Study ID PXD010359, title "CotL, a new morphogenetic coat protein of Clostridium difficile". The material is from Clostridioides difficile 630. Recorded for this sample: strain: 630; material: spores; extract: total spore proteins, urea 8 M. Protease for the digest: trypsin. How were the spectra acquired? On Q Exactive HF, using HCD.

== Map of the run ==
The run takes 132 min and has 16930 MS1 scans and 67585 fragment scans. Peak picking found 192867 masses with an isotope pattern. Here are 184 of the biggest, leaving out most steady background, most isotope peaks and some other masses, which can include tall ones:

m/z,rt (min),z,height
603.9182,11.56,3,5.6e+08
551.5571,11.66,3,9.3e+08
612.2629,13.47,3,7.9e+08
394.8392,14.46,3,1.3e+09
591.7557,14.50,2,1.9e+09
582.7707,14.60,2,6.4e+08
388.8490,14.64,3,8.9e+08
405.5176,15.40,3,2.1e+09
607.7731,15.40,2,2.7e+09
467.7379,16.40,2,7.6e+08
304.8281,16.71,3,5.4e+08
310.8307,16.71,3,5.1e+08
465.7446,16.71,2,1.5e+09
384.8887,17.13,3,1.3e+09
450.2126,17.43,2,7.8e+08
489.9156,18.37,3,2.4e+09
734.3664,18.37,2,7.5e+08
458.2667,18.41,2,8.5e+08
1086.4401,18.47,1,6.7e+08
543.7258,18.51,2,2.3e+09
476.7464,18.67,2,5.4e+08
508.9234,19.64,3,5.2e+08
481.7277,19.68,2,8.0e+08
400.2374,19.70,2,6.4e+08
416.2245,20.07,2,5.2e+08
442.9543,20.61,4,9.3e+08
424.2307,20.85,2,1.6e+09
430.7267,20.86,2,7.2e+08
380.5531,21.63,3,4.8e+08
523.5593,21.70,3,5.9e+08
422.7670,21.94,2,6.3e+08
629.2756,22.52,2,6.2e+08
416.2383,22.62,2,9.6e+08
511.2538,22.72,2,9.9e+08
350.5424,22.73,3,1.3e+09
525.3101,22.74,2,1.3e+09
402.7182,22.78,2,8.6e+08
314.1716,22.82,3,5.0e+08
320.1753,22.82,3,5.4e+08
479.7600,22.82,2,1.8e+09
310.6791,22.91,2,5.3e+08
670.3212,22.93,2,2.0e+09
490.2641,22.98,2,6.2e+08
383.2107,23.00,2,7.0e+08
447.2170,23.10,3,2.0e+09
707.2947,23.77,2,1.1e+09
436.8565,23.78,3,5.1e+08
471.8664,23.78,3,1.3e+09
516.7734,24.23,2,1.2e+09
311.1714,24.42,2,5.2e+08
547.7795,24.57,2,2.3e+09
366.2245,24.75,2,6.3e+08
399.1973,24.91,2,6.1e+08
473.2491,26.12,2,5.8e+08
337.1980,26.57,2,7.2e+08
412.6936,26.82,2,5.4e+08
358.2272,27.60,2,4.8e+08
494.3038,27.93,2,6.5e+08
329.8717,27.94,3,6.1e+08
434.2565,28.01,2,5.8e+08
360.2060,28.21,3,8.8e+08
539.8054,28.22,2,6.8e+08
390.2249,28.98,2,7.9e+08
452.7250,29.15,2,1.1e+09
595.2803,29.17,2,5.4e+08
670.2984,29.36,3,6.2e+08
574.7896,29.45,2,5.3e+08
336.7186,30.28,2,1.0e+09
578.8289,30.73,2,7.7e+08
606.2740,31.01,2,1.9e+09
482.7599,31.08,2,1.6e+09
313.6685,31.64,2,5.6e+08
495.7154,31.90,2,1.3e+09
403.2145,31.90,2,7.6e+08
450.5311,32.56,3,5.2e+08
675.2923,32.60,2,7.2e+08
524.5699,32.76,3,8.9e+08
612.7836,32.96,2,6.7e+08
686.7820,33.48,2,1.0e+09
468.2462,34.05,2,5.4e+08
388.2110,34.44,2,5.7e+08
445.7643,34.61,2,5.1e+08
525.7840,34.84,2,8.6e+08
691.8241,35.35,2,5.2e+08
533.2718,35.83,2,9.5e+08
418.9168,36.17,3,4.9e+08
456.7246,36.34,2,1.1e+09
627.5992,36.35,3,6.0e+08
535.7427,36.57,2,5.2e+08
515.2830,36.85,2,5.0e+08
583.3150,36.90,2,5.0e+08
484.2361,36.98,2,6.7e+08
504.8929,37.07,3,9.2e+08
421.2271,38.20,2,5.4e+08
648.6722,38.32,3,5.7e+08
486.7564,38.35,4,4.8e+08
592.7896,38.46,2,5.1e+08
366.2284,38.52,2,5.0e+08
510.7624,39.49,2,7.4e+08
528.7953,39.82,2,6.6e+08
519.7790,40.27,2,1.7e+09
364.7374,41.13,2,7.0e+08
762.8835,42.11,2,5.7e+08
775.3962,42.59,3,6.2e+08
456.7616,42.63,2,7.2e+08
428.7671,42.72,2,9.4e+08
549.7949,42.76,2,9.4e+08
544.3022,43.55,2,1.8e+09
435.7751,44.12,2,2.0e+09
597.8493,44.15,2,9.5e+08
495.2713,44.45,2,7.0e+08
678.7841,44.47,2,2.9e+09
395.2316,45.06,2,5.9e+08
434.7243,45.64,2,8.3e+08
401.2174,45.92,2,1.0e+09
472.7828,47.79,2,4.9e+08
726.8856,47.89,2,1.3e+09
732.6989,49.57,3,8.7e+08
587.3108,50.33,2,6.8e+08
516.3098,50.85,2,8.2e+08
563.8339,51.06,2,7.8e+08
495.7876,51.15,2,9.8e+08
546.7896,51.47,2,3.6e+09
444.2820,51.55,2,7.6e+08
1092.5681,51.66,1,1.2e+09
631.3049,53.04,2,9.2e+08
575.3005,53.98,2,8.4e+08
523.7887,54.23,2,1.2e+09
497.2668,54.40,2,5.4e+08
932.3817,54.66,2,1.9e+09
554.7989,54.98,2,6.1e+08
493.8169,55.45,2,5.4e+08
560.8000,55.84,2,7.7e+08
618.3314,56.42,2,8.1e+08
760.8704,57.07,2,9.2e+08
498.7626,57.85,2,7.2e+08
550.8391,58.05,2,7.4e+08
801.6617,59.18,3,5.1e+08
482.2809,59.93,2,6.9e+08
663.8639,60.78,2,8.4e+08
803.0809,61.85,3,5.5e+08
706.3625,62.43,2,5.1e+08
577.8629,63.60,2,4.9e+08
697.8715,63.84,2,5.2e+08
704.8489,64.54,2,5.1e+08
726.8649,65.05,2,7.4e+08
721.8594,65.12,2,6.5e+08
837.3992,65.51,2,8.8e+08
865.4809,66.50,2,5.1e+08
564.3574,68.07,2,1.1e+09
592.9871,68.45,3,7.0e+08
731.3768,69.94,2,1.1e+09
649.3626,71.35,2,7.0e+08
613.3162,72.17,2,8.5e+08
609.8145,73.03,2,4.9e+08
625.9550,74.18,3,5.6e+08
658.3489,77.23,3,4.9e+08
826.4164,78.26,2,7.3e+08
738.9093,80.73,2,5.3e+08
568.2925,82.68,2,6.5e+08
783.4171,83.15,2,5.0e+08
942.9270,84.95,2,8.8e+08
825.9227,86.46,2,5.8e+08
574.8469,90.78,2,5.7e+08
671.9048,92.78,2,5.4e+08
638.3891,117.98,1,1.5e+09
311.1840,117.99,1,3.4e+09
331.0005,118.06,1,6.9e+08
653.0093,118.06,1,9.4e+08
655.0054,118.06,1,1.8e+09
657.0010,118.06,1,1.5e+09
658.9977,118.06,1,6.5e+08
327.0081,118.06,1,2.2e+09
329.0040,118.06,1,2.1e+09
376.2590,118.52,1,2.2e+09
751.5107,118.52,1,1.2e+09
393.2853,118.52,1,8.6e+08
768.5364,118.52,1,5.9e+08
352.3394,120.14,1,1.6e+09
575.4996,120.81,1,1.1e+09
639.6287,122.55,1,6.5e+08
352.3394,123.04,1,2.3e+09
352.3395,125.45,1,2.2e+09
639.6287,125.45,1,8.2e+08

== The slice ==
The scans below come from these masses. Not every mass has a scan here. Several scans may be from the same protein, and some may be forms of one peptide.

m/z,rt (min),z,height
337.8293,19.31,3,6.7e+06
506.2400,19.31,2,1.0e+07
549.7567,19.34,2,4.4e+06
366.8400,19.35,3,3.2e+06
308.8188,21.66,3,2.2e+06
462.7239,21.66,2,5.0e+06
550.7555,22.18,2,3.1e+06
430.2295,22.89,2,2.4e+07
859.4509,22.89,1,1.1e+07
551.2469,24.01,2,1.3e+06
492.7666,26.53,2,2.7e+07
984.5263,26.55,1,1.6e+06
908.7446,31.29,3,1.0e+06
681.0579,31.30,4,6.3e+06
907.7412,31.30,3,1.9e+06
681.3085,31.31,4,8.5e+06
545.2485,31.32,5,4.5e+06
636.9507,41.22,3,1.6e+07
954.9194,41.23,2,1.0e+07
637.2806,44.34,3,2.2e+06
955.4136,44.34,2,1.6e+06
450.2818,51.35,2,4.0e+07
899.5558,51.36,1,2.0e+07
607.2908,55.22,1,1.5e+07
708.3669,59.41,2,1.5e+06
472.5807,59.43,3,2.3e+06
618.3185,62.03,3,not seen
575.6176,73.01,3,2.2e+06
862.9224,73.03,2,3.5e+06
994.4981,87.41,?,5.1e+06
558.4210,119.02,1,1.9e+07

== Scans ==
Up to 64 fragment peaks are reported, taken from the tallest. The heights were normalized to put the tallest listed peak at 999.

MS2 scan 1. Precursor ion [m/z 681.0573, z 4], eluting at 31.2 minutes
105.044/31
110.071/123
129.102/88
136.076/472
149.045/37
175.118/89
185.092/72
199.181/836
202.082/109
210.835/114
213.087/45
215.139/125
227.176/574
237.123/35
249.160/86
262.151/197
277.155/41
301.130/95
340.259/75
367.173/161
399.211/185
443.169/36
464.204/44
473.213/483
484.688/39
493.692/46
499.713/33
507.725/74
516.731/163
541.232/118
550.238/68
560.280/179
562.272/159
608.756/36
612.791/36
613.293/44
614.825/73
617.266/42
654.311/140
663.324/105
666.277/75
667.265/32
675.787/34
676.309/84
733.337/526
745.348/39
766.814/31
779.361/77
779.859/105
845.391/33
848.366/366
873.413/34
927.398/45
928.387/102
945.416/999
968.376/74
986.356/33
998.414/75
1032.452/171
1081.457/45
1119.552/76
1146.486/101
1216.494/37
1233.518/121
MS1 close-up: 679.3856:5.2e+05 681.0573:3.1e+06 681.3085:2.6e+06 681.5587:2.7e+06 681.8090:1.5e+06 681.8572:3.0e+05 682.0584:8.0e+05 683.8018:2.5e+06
ID: ILIYHTHGC[+57.0215]ETYSNSPDGNYHSR, probability 99%
Matched peaks: 945.416 (y_8) | 199.181 (a_2) | 227.176 (b_2) | 733.337 (y_6) | 473.213 (y_8 2+) | 136.076 (immonium Y) | 848.366 (y_7) | 262.151 (y_2) | 399.211 (y_3) | 1032.452 (y_9) | 516.731 (y_9 2+) | 367.173 (y_6 2+) | 562.272 (y_4) | 654.311 (b_11-H2O 2+) | 110.071 (immonium H) | 1233.518 (y_11) | 202.082 (internal-SN) | 663.324 (b_11 2+) | 779.859 (b_13-H2O 2+ M+1) | 928.387 (y_8-NH3) | 1146.486 (y_10) | 301.130 (internal-YH) | 175.118 (y_1) | 249.160 (internal-IY-CO) | 676.309 (y_5) | 779.361 (b_13-H2O 2+) | 340.259 (b_3) | 507.725 (y_9-H2O 2+) | 185.092 (internal-SP) | 927.398 (y_8-H2O) | 213.087 (internal-PD) | 613.293 (b_10 2+ M+1) | 464.204 (y_8-H2O 2+) | 617.266 (y_11 2+) | 277.155 (internal-IY) | 1216.494 (y_11-NH3) | 608.756 (y_11-NH3 2+) | 612.791 (b_10 2+) | 845.391 (b_14 2+)

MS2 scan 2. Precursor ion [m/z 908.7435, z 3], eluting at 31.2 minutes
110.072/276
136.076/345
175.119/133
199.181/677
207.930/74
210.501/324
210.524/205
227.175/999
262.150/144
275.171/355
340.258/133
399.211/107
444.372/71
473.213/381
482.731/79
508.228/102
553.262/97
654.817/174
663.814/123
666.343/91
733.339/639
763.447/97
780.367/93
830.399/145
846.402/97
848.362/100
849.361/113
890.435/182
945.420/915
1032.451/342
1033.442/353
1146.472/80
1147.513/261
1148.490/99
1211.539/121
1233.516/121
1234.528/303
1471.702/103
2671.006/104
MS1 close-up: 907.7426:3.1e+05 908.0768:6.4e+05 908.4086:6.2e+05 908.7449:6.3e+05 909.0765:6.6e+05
ID: ILIYHTHGC[+57.0215]ETYSNSPDGNYHSR picked at isotope +3, probability 98%
Matched peaks: 227.175 (b_2) | 945.420 (y_8) | 199.181 (a_2) | 733.339 (y_6) | 473.213 (y_8 2+) | 136.076 (immonium Y) | 1032.451 (y_9) | 1234.528 (y_11 M+1) | 110.072 (immonium H) | 262.150 (y_2) | 175.119 (y_1) | 340.258 (b_3) | 1233.516 (y_11) | 849.361 (y_7 M+1) | 399.211 (y_3) | 848.362 (y_7)

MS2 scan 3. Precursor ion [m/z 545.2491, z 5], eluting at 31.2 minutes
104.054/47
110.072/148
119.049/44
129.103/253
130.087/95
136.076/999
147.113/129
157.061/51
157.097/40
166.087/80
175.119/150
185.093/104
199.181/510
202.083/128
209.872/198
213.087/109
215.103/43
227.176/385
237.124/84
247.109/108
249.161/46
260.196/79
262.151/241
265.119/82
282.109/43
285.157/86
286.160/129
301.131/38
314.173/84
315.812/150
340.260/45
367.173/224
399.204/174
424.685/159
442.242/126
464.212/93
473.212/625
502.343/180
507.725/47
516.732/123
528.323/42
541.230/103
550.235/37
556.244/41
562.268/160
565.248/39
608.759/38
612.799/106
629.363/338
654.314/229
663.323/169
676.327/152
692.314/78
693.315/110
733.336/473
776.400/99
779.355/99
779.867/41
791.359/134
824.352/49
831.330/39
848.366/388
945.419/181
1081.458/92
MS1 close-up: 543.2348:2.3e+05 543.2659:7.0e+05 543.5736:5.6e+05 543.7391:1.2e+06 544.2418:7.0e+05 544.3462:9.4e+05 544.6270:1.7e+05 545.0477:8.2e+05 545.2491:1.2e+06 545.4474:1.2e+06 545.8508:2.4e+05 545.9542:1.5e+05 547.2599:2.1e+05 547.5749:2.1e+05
ID: ILIYHTHGC[+57.0215]ETYSNSPDGNYHSR picked at isotope +1, probability 98%
Matched peaks: 136.076 (immonium Y) | 473.212 (y_8 2+) | 199.181 (a_2) | 733.336 (y_6) | 848.366 (y_7) | 227.176 (b_2) | 262.151 (y_2) | 654.314 (b_11-H2O 2+) | 367.173 (y_6 2+) | 945.419 (y_8) | 399.204 (y_3) | 663.323 (b_11 2+) | 562.268 (y_4) | 424.685 (y_7 2+) | 676.327 (y_5) | 175.119 (y_1) | 315.812 (y_8 3+) | 110.072 (immonium H) | 202.083 (internal-SN) | 516.732 (y_9 2+) | 213.087 (internal-PD) | 247.109 (internal-TY-H2O) | 612.799 (b_10 2+) | 185.093 (internal-SP) | 779.355 (b_13-H2O 2+) | 464.212 (y_8-H2O 2+) | 237.124 (internal-TY-CO) | 265.119 (internal-TY) | 507.725 (y_9-H2O 2+) | 340.260 (b_3) | 157.097 (internal-SP-CO) | 831.330 (y_7-NH3) | 608.759 (y_11-NH3 2+) | 301.131 (internal-YH)

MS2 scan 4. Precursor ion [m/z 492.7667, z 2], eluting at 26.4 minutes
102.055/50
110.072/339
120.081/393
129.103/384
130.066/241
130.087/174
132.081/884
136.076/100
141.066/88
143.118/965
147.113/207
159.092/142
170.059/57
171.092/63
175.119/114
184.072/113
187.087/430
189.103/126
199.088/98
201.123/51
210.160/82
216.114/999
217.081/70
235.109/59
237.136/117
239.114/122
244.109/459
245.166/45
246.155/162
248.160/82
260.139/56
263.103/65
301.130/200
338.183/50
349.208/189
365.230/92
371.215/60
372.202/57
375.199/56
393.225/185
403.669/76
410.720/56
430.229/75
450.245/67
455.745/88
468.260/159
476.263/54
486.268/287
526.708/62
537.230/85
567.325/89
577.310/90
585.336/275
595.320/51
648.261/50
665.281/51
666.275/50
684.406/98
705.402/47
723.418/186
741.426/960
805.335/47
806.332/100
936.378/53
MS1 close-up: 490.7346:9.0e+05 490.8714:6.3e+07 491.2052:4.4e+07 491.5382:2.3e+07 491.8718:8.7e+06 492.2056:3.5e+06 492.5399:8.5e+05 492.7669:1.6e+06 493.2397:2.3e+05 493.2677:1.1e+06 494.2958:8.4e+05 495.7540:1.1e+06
ID: GWGVVHTTK, probability 99%
Matched peaks: 216.114 (a_2) | 741.426 (y_7) | 244.109 (b_2) | 129.103 (y_1-H2O) | 110.072 (immonium H) | 486.268 (y_4) | 585.336 (y_5) | 147.113 (y_1) | 301.130 (b_3) | 349.208 (y_3) | 723.418 (y_7-H2O) | 393.225 (internal-GVVH) | 130.087 (y_1-NH3) | 468.260 (y_4-H2O) | 159.092 (immonium W) | 239.114 (internal-HT) | 237.136 (internal-VH) | 684.406 (y_6) | 567.325 (y_5-H2O) | 455.745 (y_8-NH3 2+) | 248.160 (y_2) | 371.215 (y_7 2+) | 338.183 (internal-VHT)

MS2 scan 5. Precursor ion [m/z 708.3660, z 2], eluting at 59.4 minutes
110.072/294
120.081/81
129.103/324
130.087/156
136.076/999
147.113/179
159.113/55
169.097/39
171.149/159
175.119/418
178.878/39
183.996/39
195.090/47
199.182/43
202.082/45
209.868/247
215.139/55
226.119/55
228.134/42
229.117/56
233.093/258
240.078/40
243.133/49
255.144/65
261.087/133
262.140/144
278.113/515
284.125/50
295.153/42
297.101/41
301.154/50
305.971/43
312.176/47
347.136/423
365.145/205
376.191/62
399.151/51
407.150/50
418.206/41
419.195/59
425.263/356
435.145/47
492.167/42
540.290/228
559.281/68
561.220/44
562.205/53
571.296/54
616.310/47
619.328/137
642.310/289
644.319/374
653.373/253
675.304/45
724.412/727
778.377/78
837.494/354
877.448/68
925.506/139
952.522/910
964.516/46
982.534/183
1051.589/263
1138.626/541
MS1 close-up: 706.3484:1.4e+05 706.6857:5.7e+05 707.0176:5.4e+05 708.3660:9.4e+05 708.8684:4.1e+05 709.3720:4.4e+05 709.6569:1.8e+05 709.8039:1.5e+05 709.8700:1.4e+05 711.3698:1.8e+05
ID: YNSVDIAIDLHR, probability 99%
Matched peaks: 136.076 (immonium Y) | 952.522 (y_8) | 724.412 (y_6) | 1138.626 (y_10) | 278.113 (b_2) | 347.136 (b_3-H2O) | 175.119 (y_1) | 425.263 (y_3) | 837.494 (y_7) | 110.072 (immonium H) | 1051.589 (y_9) | 653.373 (y_5) | 540.290 (y_4) | 365.145 (b_3) | 261.087 (b_2-NH3) | 229.117 (internal-DI) | 312.176 (y_2) | 202.082 (internal-NS) | 675.304 (b_6-NH3) | 295.153 (y_2-NH3)

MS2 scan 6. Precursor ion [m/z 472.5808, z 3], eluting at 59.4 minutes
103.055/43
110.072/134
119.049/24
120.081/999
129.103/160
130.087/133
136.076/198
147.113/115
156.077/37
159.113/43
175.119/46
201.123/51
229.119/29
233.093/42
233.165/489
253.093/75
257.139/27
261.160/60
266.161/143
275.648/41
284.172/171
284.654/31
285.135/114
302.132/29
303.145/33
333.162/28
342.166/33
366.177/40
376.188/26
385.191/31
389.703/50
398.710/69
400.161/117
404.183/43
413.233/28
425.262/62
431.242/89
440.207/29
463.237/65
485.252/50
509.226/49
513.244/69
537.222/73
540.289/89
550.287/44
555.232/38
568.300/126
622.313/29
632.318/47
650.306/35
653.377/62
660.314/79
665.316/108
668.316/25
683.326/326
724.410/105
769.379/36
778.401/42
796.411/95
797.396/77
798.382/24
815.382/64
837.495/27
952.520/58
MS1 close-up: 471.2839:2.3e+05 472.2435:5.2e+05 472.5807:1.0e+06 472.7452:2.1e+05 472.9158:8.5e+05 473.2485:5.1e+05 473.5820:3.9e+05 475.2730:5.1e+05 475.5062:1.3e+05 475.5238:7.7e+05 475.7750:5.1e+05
The same neutral mass as scan 5, at another charge and at about the same time. Shared peaks include scan 5's y_1, y_3, y_4, y_5, y_6, y_7 and y_8.
ID: YNSVDIAIDLHR, probability 90%
Matched peaks: 136.076 (immonium Y) | 110.072 (immonium H) | 724.410 (y_6) | 540.289 (y_4) | 425.262 (y_3) | 653.377 (y_5) | 952.520 (y_8) | 175.119 (y_1) | 837.495 (y_7)

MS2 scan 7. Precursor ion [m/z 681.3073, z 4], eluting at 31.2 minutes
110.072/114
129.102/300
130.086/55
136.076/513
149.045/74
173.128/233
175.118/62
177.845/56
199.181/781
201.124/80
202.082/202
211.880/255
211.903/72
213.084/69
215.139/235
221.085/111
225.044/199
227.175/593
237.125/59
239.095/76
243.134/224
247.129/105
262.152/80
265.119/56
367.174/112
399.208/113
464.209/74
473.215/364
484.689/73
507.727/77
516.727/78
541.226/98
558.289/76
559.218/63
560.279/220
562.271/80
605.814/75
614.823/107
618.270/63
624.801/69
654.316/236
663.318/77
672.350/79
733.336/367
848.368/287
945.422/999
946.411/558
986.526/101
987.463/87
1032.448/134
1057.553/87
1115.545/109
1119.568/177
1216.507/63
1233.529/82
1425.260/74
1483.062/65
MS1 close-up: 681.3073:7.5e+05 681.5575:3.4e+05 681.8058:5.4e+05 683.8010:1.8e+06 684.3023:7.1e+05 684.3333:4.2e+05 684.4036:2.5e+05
ID: ILIYHTHGC[+57.0215]ETYSNSPDGNYHSR picked at isotope +1, probability 95%
Matched peaks: 945.422 (y_8) | 199.181 (a_2) | 227.175 (b_2) | 136.076 (immonium Y) | 733.336 (y_6) | 473.215 (y_8 2+) | 848.368 (y_7) | 654.316 (b_11-H2O 2+) | 202.082 (internal-SN) | 1032.448 (y_9) | 110.072 (immonium H) | 399.208 (y_3) | 367.174 (y_6 2+) | 1233.529 (y_11) | 562.271 (y_4) | 262.152 (y_2) | 516.727 (y_9 2+) | 507.727 (y_9-H2O 2+) | 663.318 (b_11 2+) | 464.209 (y_8-H2O 2+) | 1216.507 (y_11-NH3) | 175.118 (y_1) | 237.125 (internal-TY-CO) | 265.119 (internal-TY)

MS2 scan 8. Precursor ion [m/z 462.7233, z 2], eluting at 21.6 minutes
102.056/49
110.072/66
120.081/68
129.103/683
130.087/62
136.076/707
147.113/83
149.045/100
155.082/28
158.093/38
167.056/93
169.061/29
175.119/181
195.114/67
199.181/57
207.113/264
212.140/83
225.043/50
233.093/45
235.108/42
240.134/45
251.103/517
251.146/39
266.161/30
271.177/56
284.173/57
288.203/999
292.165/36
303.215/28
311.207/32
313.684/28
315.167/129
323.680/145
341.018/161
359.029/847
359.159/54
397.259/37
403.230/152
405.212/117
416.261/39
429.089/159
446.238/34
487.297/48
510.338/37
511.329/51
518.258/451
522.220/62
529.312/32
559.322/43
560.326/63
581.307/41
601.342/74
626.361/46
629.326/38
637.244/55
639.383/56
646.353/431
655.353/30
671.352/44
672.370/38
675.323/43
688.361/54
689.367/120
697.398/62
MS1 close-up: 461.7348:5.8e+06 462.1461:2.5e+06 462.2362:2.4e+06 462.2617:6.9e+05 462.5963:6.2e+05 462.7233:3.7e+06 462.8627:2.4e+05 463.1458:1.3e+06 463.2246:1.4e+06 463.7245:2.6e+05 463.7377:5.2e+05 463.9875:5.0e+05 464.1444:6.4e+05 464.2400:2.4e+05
ID: DYKDDLR, probability 99%
Matched peaks: 288.203 (y_2) | 136.076 (immonium Y) | 251.103 (a_2) | 518.258 (y_4) | 646.353 (y_5) | 175.119 (y_1) | 403.230 (y_3) | 323.680 (y_5 2+) | 315.167 (y_5-NH3 2+) | 405.212 (y_6 2+) | 522.220 (b_4) | 271.177 (y_2-NH3) | 637.244 (b_5) | 359.159 (internal-KDD) | 629.326 (y_5-NH3) | 158.093 (y_1-NH3) | 292.165 (internal-YK)

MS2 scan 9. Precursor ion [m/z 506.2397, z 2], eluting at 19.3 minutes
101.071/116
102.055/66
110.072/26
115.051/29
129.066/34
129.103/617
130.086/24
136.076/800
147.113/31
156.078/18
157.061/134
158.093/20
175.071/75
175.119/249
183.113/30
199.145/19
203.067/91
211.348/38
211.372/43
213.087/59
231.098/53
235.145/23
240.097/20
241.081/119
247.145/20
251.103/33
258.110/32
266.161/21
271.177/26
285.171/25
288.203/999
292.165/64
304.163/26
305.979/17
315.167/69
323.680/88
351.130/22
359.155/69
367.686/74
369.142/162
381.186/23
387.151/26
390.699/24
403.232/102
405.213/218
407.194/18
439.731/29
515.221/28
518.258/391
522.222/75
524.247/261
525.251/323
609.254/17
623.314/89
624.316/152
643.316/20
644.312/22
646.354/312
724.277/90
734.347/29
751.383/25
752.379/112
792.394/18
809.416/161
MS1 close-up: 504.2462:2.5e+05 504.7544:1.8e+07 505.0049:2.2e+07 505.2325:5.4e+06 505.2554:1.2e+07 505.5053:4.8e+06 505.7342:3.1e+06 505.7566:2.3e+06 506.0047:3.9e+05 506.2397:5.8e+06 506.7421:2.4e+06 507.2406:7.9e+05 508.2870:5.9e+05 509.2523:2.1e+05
Against scan 8, this peptide measures about 87.03 Da heavier. The peaks in common include scan 8's y_1, y_2, y_3, y_4, y_5, y_5 2+ and y_6 2+. Moved by the same mass: scan 8's b_4 to 609.254 (b_5 here), b_5 to 724.277 (b_6 here).
ID: SDYKDDLR, probability 99%
Matched peaks: 288.203 (y_2) | 136.076 (immonium Y) | 518.258 (y_4) | 646.354 (y_5) | 175.119 (y_1) | 405.213 (y_6 2+) | 809.416 (y_6) | 403.232 (y_3) | 203.067 (b_2) | 724.277 (b_6) | 323.680 (y_5 2+) | 175.071 (a_2) | 522.222 (internal-DYKD) | 315.167 (y_5-NH3 2+) | 359.155 (internal-KDD) | 292.165 (internal-YK) | 271.177 (y_2-NH3) | 158.093 (y_1-NH3) | 792.394 (y_6-NH3) | 407.194 (internal-DYK) | 609.254 (b_5)

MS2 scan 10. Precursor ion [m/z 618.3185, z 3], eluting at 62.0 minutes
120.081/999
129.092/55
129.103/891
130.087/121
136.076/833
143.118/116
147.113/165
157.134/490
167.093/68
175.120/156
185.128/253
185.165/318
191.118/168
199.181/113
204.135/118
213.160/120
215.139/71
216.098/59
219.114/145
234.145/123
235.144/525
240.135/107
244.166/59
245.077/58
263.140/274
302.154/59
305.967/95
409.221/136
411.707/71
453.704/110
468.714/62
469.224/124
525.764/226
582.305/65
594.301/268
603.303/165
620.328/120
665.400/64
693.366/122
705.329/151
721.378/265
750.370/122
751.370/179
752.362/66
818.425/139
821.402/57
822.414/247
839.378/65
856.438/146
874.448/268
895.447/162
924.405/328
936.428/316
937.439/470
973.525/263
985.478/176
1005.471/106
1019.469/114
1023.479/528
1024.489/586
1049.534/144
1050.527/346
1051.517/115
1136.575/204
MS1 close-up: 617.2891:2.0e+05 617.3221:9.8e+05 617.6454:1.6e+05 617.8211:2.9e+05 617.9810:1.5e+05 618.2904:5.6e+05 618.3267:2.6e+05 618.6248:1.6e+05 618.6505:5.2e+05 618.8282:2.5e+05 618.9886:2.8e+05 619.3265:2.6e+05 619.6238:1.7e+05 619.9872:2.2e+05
ID: KNSVM[+15.9949]EVGSALTSALDSK, probability 75%; else something unlisted, probability 25%
Matched peaks: 129.103 (y_1-H2O) | 721.378 (y_7) | 603.303 (y_6-NH3) | 147.113 (y_1) | 705.329 (b_6) | 1049.534 (y_11) | 409.221 (y_8-NH3 2+) | 234.145 (y_2) | 130.087 (y_1-NH3) | 620.328 (y_6) | 1019.469 (b_10) | 302.154 (y_6-NH3 2+)

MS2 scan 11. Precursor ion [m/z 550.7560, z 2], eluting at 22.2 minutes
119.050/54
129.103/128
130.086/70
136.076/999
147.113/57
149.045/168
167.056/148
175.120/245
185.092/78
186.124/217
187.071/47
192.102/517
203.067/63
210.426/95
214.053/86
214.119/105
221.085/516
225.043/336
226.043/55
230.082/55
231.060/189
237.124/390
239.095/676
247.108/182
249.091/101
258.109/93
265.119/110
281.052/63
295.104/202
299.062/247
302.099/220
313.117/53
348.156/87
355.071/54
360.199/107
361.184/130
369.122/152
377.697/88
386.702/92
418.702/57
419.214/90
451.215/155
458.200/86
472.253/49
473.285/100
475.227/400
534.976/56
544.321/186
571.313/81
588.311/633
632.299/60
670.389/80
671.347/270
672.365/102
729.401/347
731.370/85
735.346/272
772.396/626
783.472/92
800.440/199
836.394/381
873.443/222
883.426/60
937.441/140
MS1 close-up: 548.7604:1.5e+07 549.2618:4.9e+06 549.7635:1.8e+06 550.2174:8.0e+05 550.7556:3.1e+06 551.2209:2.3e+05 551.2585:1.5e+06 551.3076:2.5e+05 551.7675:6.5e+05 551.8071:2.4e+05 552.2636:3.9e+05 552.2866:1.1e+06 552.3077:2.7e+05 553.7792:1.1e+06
ID: YTTM[+15.9949]INGER, probability 99%
Matched peaks: 136.076 (immonium Y) | 588.311 (y_5) | 772.396 (y_7-CH4SO) | 475.227 (y_4) | 237.124 (a_2) | 836.394 (y_7) | 735.346 (y_6) | 671.347 (y_6-CH4SO) | 175.120 (y_1) | 873.443 (y_8-CH4SO) | 247.108 (b_2-H2O) | 937.441 (y_8) | 361.184 (y_3) | 265.119 (b_2) | 386.702 (y_7-CH4SO 2+) | 348.156 (b_3-H2O) | 458.200 (y_4-NH3) | 418.702 (y_7 2+)

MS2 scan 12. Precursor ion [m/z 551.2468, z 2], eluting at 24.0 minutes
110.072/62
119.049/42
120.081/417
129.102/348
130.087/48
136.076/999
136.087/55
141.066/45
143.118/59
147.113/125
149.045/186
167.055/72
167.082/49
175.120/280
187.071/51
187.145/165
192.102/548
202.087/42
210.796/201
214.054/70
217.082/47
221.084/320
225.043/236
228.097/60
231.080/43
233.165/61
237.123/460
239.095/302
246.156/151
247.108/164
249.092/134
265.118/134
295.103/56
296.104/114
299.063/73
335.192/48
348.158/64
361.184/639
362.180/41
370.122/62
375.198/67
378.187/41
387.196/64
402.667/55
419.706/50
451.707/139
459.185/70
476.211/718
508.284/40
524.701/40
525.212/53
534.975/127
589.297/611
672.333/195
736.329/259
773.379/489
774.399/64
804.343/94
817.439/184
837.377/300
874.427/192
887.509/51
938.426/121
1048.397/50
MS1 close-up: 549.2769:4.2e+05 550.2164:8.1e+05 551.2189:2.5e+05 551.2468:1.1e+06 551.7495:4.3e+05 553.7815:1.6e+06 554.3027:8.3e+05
Against scan 11, the neutral mass is about 0.98 Da heavier. Shared peaks include scan 11's b_2, y_1 and y_3. Shifted by that mass: scan 11's y_4 to 476.211, y_5 to 589.297, y_6 to 736.329, y_7 to 837.377, y_8 to 938.426.
ID: YTTM[+15.9949]IN[+0.9840]GER, probability 99%
Matched peaks: 136.076 (immonium Y) | 476.211 (y_4) | 361.184 (y_3) | 589.297 (y_5) | 773.379 (y_7-CH4SO) | 237.123 (a_2) | 837.377 (y_7) | 175.120 (y_1) | 736.329 (y_6) | 672.333 (y_6-CH4SO) | 874.427 (y_8-CH4SO) | 247.108 (b_2-H2O) | 265.118 (b_2) | 249.092 (internal-TM[+15.9949]) | 938.426 (y_8) | 459.185 (y_4-NH3) | 348.158 (b_3-H2O) | 187.071 (internal-GE) | 231.080 (internal-TM[+15.9949]-H2O)

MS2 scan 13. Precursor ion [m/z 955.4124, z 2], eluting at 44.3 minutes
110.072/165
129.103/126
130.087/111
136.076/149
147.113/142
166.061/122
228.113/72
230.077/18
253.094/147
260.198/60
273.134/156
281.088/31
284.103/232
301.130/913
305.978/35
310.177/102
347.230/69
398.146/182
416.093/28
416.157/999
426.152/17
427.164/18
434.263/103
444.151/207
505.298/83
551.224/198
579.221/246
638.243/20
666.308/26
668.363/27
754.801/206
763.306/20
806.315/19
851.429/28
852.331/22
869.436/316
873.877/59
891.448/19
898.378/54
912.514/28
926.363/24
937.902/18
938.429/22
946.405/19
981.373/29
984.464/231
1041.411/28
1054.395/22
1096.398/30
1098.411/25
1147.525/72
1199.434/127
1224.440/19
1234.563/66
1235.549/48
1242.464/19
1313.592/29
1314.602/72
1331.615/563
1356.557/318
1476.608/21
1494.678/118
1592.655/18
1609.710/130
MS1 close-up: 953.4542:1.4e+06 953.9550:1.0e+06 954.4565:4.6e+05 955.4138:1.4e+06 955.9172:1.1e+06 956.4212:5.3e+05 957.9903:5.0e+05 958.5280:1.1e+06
ID: YHDYPSYN[+0.9840]NSYASSLK, probability 99%
Matched peaks: 416.157 (b_3) | 301.130 (b_2) | 1331.615 (y_12) | 869.436 (y_8) | 579.221 (b_4) | 984.464 (y_9) | 551.224 (a_4) | 398.146 (b_3-H2O) | 110.072 (immonium H) | 273.134 (a_2) | 136.076 (immonium Y) | 253.094 (internal-HD) | 147.113 (y_1) | 1609.710 (y_14) | 129.103 (y_1-H2O) | 1494.678 (y_13) | 130.087 (y_1-NH3) | 434.263 (y_4) | 505.298 (y_5) | 1314.602 (y_12-NH3) | 1147.525 (y_10) | 347.230 (y_3) | 1234.563 (y_11) | 260.198 (y_2) | 873.877 (y_15 2+) | 898.378 (a_7) | 1313.592 (y_12-H2O) | 851.429 (y_8-H2O) | 668.363 (y_6) | 666.308 (y_12 2+) | 926.363 (b_7) | 763.306 (b_6) | 946.405 (parent-H2O 2+) | 1242.464 (b_10) | 230.077 (internal-N[+0.9840]N)

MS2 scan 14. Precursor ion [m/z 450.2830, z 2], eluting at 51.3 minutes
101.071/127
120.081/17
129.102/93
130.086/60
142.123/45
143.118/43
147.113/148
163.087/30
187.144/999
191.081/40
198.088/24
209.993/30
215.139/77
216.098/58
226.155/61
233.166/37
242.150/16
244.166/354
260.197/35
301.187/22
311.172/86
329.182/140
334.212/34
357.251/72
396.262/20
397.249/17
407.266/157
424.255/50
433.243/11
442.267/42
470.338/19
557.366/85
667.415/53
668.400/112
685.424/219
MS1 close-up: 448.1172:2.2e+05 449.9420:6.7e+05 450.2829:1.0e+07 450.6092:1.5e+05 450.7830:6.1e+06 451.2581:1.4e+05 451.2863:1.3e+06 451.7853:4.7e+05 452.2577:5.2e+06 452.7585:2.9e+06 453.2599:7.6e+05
ID: TIQSILPK, probability 99%
Matched peaks: 187.144 (a_2) | 244.166 (y_2) | 685.424 (y_6) | 147.113 (y_1) | 329.182 (internal-IQS) | 101.071 (immonium Q) | 668.400 (y_6-NH3) | 129.102 (y_1-H2O) | 311.172 (internal-IQS-H2O) | 557.366 (y_5) | 215.139 (b_2) | 357.251 (y_3) | 226.155 (y_2-H2O) | 130.086 (y_1-NH3) | 216.098 (internal-QS) | 667.415 (y_6-H2O) | 442.267 (internal-IQSI) | 334.212 (y_6-H2O 2+) | 198.088 (internal-QS-H2O) | 470.338 (y_4) | 242.150 (internal-IQ)

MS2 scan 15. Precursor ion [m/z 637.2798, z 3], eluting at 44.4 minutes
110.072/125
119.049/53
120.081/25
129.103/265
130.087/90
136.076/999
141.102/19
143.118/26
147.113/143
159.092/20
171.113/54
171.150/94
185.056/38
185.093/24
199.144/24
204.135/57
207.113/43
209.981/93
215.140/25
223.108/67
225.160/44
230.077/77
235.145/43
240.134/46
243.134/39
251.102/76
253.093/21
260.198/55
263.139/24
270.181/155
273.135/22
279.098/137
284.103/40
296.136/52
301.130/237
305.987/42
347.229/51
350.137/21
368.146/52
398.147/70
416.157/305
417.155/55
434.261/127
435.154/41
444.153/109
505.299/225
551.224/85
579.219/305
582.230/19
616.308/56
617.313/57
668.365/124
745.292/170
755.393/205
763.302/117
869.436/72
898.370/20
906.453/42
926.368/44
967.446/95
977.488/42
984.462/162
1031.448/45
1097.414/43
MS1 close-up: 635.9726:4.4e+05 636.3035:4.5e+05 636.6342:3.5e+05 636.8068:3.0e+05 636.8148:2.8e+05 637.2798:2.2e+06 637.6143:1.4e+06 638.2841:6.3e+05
Same neutral mass as scan 13, at another charge and at about the same time. Shared peaks include that scan's y_1, y_2, y_3, y_4, y_5, y_6, y_8 and y_9.
ID: YHDYPSYN[+0.9840]NSYASSLK, probability 80%; else YHDYPSYNN[+0.9840]SYASSLK, probability 10%
Matched peaks under the best match: 136.076 (immonium Y) | 416.157 (b_3) | 579.219 (b_4) | 129.103 (y_1-H2O) | 301.130 (b_2) | 505.299 (y_5) | 755.393 (y_7) | 745.292 (b_6-H2O) | 984.462 (y_9) | 147.113 (y_1) | 279.098 (internal-DY) | 434.261 (y_4) | 110.072 (immonium H) | 668.365 (y_6) | 763.302 (b_6) | 967.446 (y_9-NH3) | 130.087 (y_1-NH3) | 551.224 (a_4) | 230.077 (internal-N[+0.9840]N) | 251.102 (internal-SY) | 869.436 (y_8) | 398.147 (b_3-H2O) | 223.108 (internal-SY-CO) | 260.198 (y_2) | 347.229 (y_3) | 926.368 (b_7) | 185.093 (internal-PS) | 273.135 (a_2) | 253.093 (internal-HD) | 898.370 (a_7)

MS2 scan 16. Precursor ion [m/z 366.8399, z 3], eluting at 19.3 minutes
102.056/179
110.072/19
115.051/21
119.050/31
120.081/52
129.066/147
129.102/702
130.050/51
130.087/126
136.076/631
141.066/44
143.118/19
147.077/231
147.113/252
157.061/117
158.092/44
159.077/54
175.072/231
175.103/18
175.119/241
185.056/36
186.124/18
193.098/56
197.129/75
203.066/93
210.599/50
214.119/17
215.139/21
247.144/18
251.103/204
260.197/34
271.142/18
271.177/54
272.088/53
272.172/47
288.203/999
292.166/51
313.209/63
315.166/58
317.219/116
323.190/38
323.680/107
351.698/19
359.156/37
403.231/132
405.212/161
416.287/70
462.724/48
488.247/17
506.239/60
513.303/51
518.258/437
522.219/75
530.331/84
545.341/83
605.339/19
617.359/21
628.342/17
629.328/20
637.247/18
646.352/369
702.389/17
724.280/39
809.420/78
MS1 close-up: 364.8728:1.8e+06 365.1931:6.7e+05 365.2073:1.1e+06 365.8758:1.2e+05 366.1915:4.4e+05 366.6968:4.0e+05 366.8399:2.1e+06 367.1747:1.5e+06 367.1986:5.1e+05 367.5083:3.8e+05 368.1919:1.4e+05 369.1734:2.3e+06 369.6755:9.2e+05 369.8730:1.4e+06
Compared with scan 9, this peptide measures about 87.03 Da heavier. Recurring here: scan 9's y_1, y_2, y_3, y_4, y_5, y_5 2+, y_6 and y_6 2+.
ID: SSDYKDDLR, probability 99%
Matched peaks: 288.203 (y_2) | 136.076 (immonium Y) | 518.258 (y_4) | 646.352 (y_5) | 175.119 (y_1) | 175.072 (b_2) | 147.077 (a_2) | 405.212 (y_6 2+) | 403.231 (y_3) | 157.061 (b_2-H2O) | 323.680 (y_5 2+) | 203.066 (internal-SD) | 809.420 (y_6) | 522.219 (internal-DYKD) | 506.239 (y_8 2+) | 315.166 (y_5-NH3 2+) | 271.177 (y_2-NH3) | 272.088 (b_3-H2O) | 292.166 (internal-YK) | 462.724 (y_7 2+) | 158.092 (y_1-NH3) | 359.156 (internal-KDD) | 185.056 (internal-SD-H2O) | 629.328 (y_5-NH3) | 628.342 (y_5-H2O)

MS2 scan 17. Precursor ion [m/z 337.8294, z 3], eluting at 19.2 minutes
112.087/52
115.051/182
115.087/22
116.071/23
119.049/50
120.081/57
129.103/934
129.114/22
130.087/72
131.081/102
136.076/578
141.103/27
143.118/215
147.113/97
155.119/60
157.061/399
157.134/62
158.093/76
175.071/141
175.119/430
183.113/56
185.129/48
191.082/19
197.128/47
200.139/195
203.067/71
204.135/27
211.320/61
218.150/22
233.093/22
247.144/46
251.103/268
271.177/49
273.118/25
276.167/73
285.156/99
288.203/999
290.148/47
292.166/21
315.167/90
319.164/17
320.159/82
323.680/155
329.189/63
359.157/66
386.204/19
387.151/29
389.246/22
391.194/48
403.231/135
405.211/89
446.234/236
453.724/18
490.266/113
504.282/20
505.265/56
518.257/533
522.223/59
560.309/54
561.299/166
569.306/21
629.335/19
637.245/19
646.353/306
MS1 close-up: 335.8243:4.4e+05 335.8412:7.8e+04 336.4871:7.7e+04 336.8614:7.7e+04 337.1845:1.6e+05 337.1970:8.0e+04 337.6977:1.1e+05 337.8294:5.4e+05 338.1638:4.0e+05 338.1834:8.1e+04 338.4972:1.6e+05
The same neutral mass as scan 9, in a different charge state and at about the same time. Recurring here: scan 9's b_2, y_1, y_2, y_3, y_4, y_5, y_5 2+ and y_6 2+.
ID: SDYKDDLR, probability 99%
Matched peaks: 288.203 (y_2) | 136.076 (immonium Y) | 518.257 (y_4) | 175.119 (y_1) | 646.353 (y_5) | 323.680 (y_5 2+) | 175.071 (a_2) | 403.231 (y_3) | 315.167 (y_5-NH3 2+) | 405.211 (y_6 2+) | 158.093 (y_1-NH3) | 203.067 (b_2) | 359.157 (internal-KDD) | 522.223 (internal-DYKD) | 112.087 (immonium R-NH3) | 271.177 (y_2-NH3) | 129.114 (immonium R) | 292.166 (internal-YK) | 386.204 (y_3-NH3) | 453.724 (y_7-H2O 2+)

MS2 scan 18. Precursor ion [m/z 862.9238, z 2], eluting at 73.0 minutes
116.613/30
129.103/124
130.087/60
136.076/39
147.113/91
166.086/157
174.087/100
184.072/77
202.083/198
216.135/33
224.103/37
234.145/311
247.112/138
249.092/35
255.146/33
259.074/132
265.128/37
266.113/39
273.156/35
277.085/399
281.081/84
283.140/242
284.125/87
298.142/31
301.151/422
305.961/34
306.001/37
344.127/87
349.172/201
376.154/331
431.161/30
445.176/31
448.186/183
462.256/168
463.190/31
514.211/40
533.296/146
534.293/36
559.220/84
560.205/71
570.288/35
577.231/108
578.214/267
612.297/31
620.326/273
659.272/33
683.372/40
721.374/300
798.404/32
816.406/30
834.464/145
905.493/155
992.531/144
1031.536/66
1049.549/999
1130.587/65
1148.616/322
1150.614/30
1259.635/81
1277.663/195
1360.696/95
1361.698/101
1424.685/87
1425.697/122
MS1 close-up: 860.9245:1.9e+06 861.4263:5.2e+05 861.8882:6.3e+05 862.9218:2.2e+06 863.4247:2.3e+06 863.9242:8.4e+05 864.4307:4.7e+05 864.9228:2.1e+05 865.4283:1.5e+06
ID: NSVM[+15.9949]EVGSALTSALDSK, probability 99%
Matched peaks: 1049.549 (y_11) | 301.151 (b_3) | 277.085 (internal-M[+15.9949]E) | 376.154 (internal-VM[+15.9949]E) | 1148.616 (y_12) | 234.145 (y_2) | 721.374 (y_7) | 620.326 (y_6) | 283.140 (b_3-H2O) | 349.172 (y_3) | 202.083 (b_2) | 1277.663 (y_13) | 448.186 (b_4) | 462.256 (y_4) | 905.493 (y_9) | 533.296 (y_5) | 834.464 (y_8) | 992.531 (y_10) | 247.112 (internal-VM[+15.9949]) | 259.074 (internal-M[+15.9949]E-H2O) | 129.103 (y_1-H2O) | 1425.697 (y_14 M+1) | 577.231 (b_5) | 1361.698 (y_14-CH4SO M+1) | 174.087 (a_2) | 1360.696 (y_14-CH4SO) | 147.113 (y_1) | 1424.685 (y_14) | 284.125 (b_3-NH3) | 559.220 (b_5-H2O) | 184.072 (b_2-H2O) | 560.205 (b_5-NH3) | 1031.536 (y_11-H2O) | 130.087 (y_1-NH3) | 249.092 (internal-M[+15.9949]E-CO) | 273.156 (a_3) | 659.272 (b_6-NH3) | 216.135 (y_2-H2O) | 463.190 (internal-SVM[+15.9949]E) | 612.297 (b_6-CH4SO) | 431.161 (b_4-NH3)

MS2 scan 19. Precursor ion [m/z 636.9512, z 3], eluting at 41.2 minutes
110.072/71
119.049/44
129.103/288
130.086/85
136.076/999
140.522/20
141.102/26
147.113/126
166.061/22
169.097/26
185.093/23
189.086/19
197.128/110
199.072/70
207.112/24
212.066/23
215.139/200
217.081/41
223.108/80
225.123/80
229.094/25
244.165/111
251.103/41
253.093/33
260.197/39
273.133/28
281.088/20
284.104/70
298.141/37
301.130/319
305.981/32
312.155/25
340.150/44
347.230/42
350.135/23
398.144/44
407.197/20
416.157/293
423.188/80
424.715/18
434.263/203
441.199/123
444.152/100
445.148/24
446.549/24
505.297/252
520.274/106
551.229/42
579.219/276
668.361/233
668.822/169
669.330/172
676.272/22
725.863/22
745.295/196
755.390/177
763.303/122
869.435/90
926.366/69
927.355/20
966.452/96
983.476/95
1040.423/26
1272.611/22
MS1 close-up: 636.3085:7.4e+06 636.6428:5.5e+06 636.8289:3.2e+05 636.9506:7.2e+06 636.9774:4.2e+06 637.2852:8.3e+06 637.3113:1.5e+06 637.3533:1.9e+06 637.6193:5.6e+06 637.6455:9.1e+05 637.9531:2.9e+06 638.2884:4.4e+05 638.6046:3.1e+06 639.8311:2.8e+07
Against scan 13, this peptide measures about 0.98 Da lighter. Recurring here: scan 13's b_7, y_1, y_2, y_3, y_4, y_5, y_6 and y_8. Moved by the same mass: scan 13's y_9 to 983.476.
ID: YHDYPSYNNSYASSLK, probability 99%
Matched peaks: 136.076 (immonium Y) | 301.130 (b_2) | 416.157 (b_3) | 129.103 (y_1-H2O) | 579.219 (b_4) | 505.297 (y_5) | 668.361 (y_6) | 434.263 (y_4) | 745.295 (b_6-H2O) | 755.390 (y_7) | 147.113 (y_1) | 763.303 (b_6) | 966.452 (y_9-NH3) | 983.476 (y_9) | 869.435 (y_8) | 130.086 (y_1-NH3) | 223.108 (internal-SY-CO) | 110.072 (immonium H) | 926.366 (b_7) | 398.144 (b_3-H2O) | 347.230 (y_3) | 551.229 (a_4) | 251.103 (internal-SY) | 260.197 (y_2) | 253.093 (internal-HD) | 273.133 (a_2) | 1040.423 (b_8) | 229.094 (internal-NN) | 185.093 (internal-PS) | 676.272 (b_5)

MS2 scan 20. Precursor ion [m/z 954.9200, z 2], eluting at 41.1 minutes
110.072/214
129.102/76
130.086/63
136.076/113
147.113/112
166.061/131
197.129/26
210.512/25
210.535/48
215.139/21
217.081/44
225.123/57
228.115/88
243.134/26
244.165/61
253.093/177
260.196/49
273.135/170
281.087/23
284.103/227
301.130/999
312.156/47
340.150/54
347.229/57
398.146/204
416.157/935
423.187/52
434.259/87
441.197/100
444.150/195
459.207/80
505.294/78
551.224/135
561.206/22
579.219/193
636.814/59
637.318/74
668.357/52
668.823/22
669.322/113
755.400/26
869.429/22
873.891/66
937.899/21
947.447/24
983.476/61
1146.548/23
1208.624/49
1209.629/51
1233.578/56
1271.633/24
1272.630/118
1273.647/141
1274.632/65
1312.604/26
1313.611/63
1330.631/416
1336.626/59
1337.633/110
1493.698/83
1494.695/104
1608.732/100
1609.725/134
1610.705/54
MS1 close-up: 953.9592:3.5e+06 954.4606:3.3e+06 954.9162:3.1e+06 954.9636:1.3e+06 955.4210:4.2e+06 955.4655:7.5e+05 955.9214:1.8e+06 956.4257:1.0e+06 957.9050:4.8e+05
The same neutral mass as scan 19, at another charge and at about the same time. Recurring here: that scan's y_2, y_3, y_4, y_5, y_6, y_7, y_8 and y_9.
ID: YHDYPSYNNSYASSLK, probability 99%
Matched peaks: 301.130 (b_2) | 416.157 (b_3) | 1330.631 (y_12) | 110.072 (immonium H) | 398.146 (b_3-H2O) | 579.219 (b_4) | 253.093 (internal-HD) | 273.135 (a_2) | 551.224 (a_4) | 1609.725 (y_14 M+1) | 136.076 (immonium Y) | 147.113 (y_1) | 1494.695 (y_13 M+1) | 1608.732 (y_14) | 434.259 (y_4) | 1493.698 (y_13) | 505.294 (y_5) | 129.102 (y_1-H2O) | 130.086 (y_1-NH3) | 1313.611 (y_12-NH3) | 983.476 (y_9) | 347.229 (y_3) | 1233.578 (y_11) | 668.357 (y_6) | 260.196 (y_2) | 755.400 (y_7) | 1312.604 (y_12-H2O) | 1146.548 (y_10) | 869.429 (y_8) | 561.206 (b_4-H2O)

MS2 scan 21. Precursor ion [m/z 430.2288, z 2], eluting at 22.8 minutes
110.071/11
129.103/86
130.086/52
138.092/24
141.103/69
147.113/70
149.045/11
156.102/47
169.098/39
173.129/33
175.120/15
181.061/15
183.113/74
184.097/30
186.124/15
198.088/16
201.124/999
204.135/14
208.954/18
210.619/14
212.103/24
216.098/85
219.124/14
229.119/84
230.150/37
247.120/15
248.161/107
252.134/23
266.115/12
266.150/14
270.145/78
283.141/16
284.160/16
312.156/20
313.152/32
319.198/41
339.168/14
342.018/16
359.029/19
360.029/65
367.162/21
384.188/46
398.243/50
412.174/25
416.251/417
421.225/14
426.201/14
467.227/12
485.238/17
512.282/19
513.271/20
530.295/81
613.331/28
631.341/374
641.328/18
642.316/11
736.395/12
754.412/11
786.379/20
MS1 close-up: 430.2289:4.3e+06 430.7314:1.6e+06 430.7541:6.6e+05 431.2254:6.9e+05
ID: DLTNPATK, probability 99%
Matched peaks: 201.124 (a_2) | 416.251 (y_4) | 631.341 (y_6) | 248.161 (y_2) | 129.103 (y_1-H2O) | 216.098 (internal-TN) | 229.119 (b_2) | 530.295 (y_5) | 270.145 (internal-PAT) | 147.113 (y_1) | 141.103 (internal-PA-CO) | 130.086 (y_1-NH3) | 398.243 (y_4-H2O) | 384.188 (internal-TNPA) | 319.198 (y_3) | 169.098 (internal-PA) | 230.150 (y_2-H2O) | 313.152 (internal-TNP) | 613.331 (y_6-H2O) | 212.103 (internal-NP) | 252.134 (internal-PAT-H2O) | 513.271 (y_5-NH3) | 312.156 (b_3-H2O) | 512.282 (y_5-H2O) | 198.088 (internal-TN-H2O) | 283.141 (internal-NPA) | 426.201 (b_4-H2O) | 421.225 (parent-H2O 2+)

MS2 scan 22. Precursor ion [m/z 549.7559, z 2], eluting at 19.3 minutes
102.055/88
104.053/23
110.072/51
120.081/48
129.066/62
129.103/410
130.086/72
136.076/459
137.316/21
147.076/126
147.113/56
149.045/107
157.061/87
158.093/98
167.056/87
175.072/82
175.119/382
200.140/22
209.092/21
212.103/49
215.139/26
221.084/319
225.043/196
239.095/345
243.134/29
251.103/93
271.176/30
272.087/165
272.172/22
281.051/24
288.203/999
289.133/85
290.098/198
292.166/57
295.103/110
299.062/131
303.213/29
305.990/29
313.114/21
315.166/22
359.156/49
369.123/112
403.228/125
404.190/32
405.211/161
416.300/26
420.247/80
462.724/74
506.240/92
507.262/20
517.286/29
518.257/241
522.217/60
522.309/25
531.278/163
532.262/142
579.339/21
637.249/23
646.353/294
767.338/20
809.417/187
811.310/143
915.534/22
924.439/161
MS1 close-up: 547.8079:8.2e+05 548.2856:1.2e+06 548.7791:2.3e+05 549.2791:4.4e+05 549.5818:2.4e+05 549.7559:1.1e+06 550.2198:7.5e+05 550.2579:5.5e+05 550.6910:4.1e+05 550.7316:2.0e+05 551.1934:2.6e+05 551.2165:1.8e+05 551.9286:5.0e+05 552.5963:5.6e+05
Same neutral mass as scan 16, at another charge and at about the same time. The peaks in common include scan 16's y_2, y_3, y_4, y_5, y_6, y_6 2+, y_7 2+ and y_8 2+.
ID: SSDYKDDLR, probability 99%
Matched peaks: 288.203 (y_2) | 136.076 (immonium Y) | 175.119 (y_1) | 646.353 (y_5) | 518.257 (y_4) | 290.098 (b_3) | 809.417 (y_6) | 272.087 (b_3-H2O) | 405.211 (y_6 2+) | 924.439 (y_7) | 811.310 (b_7) | 147.076 (a_2) | 403.228 (y_3) | 158.093 (y_1-NH3) | 506.240 (y_8 2+) | 157.061 (b_2-H2O) | 175.072 (b_2) | 462.724 (y_7 2+) | 522.217 (internal-DYKD) | 292.166 (internal-YK) | 359.156 (internal-KDD) | 271.176 (y_2-NH3) | 315.166 (y_5-NH3 2+)

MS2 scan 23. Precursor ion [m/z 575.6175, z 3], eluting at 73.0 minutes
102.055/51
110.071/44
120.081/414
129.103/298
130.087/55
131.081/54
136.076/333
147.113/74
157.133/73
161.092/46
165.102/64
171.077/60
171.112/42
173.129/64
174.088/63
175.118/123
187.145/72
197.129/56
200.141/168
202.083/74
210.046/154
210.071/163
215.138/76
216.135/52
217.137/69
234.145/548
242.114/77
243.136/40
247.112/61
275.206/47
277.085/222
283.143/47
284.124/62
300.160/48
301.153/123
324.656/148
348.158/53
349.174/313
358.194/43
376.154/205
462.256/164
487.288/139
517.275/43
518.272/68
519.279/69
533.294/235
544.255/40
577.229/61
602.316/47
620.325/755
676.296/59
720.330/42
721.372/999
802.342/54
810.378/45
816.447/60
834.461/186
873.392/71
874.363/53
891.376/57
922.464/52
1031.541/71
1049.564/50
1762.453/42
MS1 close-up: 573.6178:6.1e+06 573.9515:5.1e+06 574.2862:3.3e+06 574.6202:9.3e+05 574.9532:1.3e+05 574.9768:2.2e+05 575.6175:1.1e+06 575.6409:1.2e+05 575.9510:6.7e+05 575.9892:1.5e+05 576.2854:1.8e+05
Same neutral mass as scan 18, at another charge and at about the same time. Shared peaks include scan 18's y_1, y_2, y_3, y_4, y_5, y_6, y_7 and y_8.
ID: NSVM[+15.9949]EVGSALTSALDSK, probability 99%
Matched peaks: 721.372 (y_7) | 620.325 (y_6) | 234.145 (y_2) | 349.174 (y_3) | 129.103 (y_1-H2O) | 533.294 (y_5) | 277.085 (internal-M[+15.9949]E) | 376.154 (internal-VM[+15.9949]E) | 834.461 (y_8) | 462.256 (y_4) | 301.153 (b_3) | 215.138 (internal-LT) | 147.113 (y_1) | 202.083 (b_2) | 187.145 (internal-LT-CO) | 1031.541 (y_11-H2O) | 174.088 (a_2) | 284.124 (b_3-NH3) | 577.229 (b_5) | 247.112 (internal-VM[+15.9949]) | 816.447 (y_8-H2O) | 676.296 (b_6) | 197.129 (internal-LT-H2O) | 130.087 (y_1-NH3) | 802.342 (b_8-H2O) | 874.363 (b_9-NH3) | 216.135 (y_2-H2O) | 102.055 (immonium E) | 602.316 (y_6-H2O) | 283.143 (b_3-H2O)

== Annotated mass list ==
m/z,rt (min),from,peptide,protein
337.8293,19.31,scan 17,SDYKDDLR,spoIIP
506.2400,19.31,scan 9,SDYKDDLR,spoIIP
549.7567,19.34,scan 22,SSDYKDDLR,spoIIP
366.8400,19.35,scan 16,SSDYKDDLR,spoIIP
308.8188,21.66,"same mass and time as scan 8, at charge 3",DYKDDLR,spoIIP
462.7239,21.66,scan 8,DYKDDLR,spoIIP
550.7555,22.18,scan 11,YTTM[+15.9949]INGER,spoIIP
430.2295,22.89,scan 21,DLTNPATK,spoIIP
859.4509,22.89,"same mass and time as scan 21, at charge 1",DLTNPATK,spoIIP
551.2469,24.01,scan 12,YTTM[+15.9949]IN[+0.9840]GER,spoIIP
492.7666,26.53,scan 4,GWGVVHTTK,spoIIP
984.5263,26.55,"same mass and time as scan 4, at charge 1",GWGVVHTTK,spoIIP
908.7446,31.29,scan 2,ILIYHTHGC[+57.0215]ETYSNSPDGNYHSR picked at isotope +3,spoIIP
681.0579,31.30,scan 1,ILIYHTHGC[+57.0215]ETYSNSPDGNYHSR,spoIIP
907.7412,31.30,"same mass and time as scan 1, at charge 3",ILIYHTHGC[+57.0215]ETYSNSPDGNYHSR,spoIIP
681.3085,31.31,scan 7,ILIYHTHGC[+57.0215]ETYSNSPDGNYHSR picked at isotope +1,spoIIP
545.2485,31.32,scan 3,ILIYHTHGC[+57.0215]ETYSNSPDGNYHSR picked at isotope +1,spoIIP
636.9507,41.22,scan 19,YHDYPSYNNSYASSLK,spoIIP
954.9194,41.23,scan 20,YHDYPSYNNSYASSLK,spoIIP
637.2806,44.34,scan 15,YHDYPSYN[+0.9840]NSYASSLK (uncertain),spoIIP
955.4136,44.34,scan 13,YHDYPSYN[+0.9840]NSYASSLK,spoIIP
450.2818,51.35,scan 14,TIQSILPK,spoIIP
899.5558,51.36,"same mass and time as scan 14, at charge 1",TIQSILPK,spoIIP
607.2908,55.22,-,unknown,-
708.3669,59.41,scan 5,YNSVDIAIDLHR,spoIIP
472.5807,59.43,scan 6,YNSVDIAIDLHR,spoIIP
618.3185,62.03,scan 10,KNSVM[+15.9949]EVGSALTSALDSK (uncertain),"spoIIP, if the peptide is right"
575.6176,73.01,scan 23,NSVM[+15.9949]EVGSALTSALDSK,spoIIP
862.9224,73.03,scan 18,NSVM[+15.9949]EVGSALTSALDSK,spoIIP
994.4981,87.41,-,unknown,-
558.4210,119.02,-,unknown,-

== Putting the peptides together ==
- Scans 1, 2, 3, 4, 5, 6, 7, 8, 9, 11, 12, 13, 14, 15, 16, 17, 18, 19, 20, 21, 22 and 23: 11 peptides of Stage II sporulation protein P (spoIIP, Q182F7). These scans cover residues 120-128, 136-158, 162-223, 227-234 and 241-249 of its 339 residues. Scan 10 may belong here too.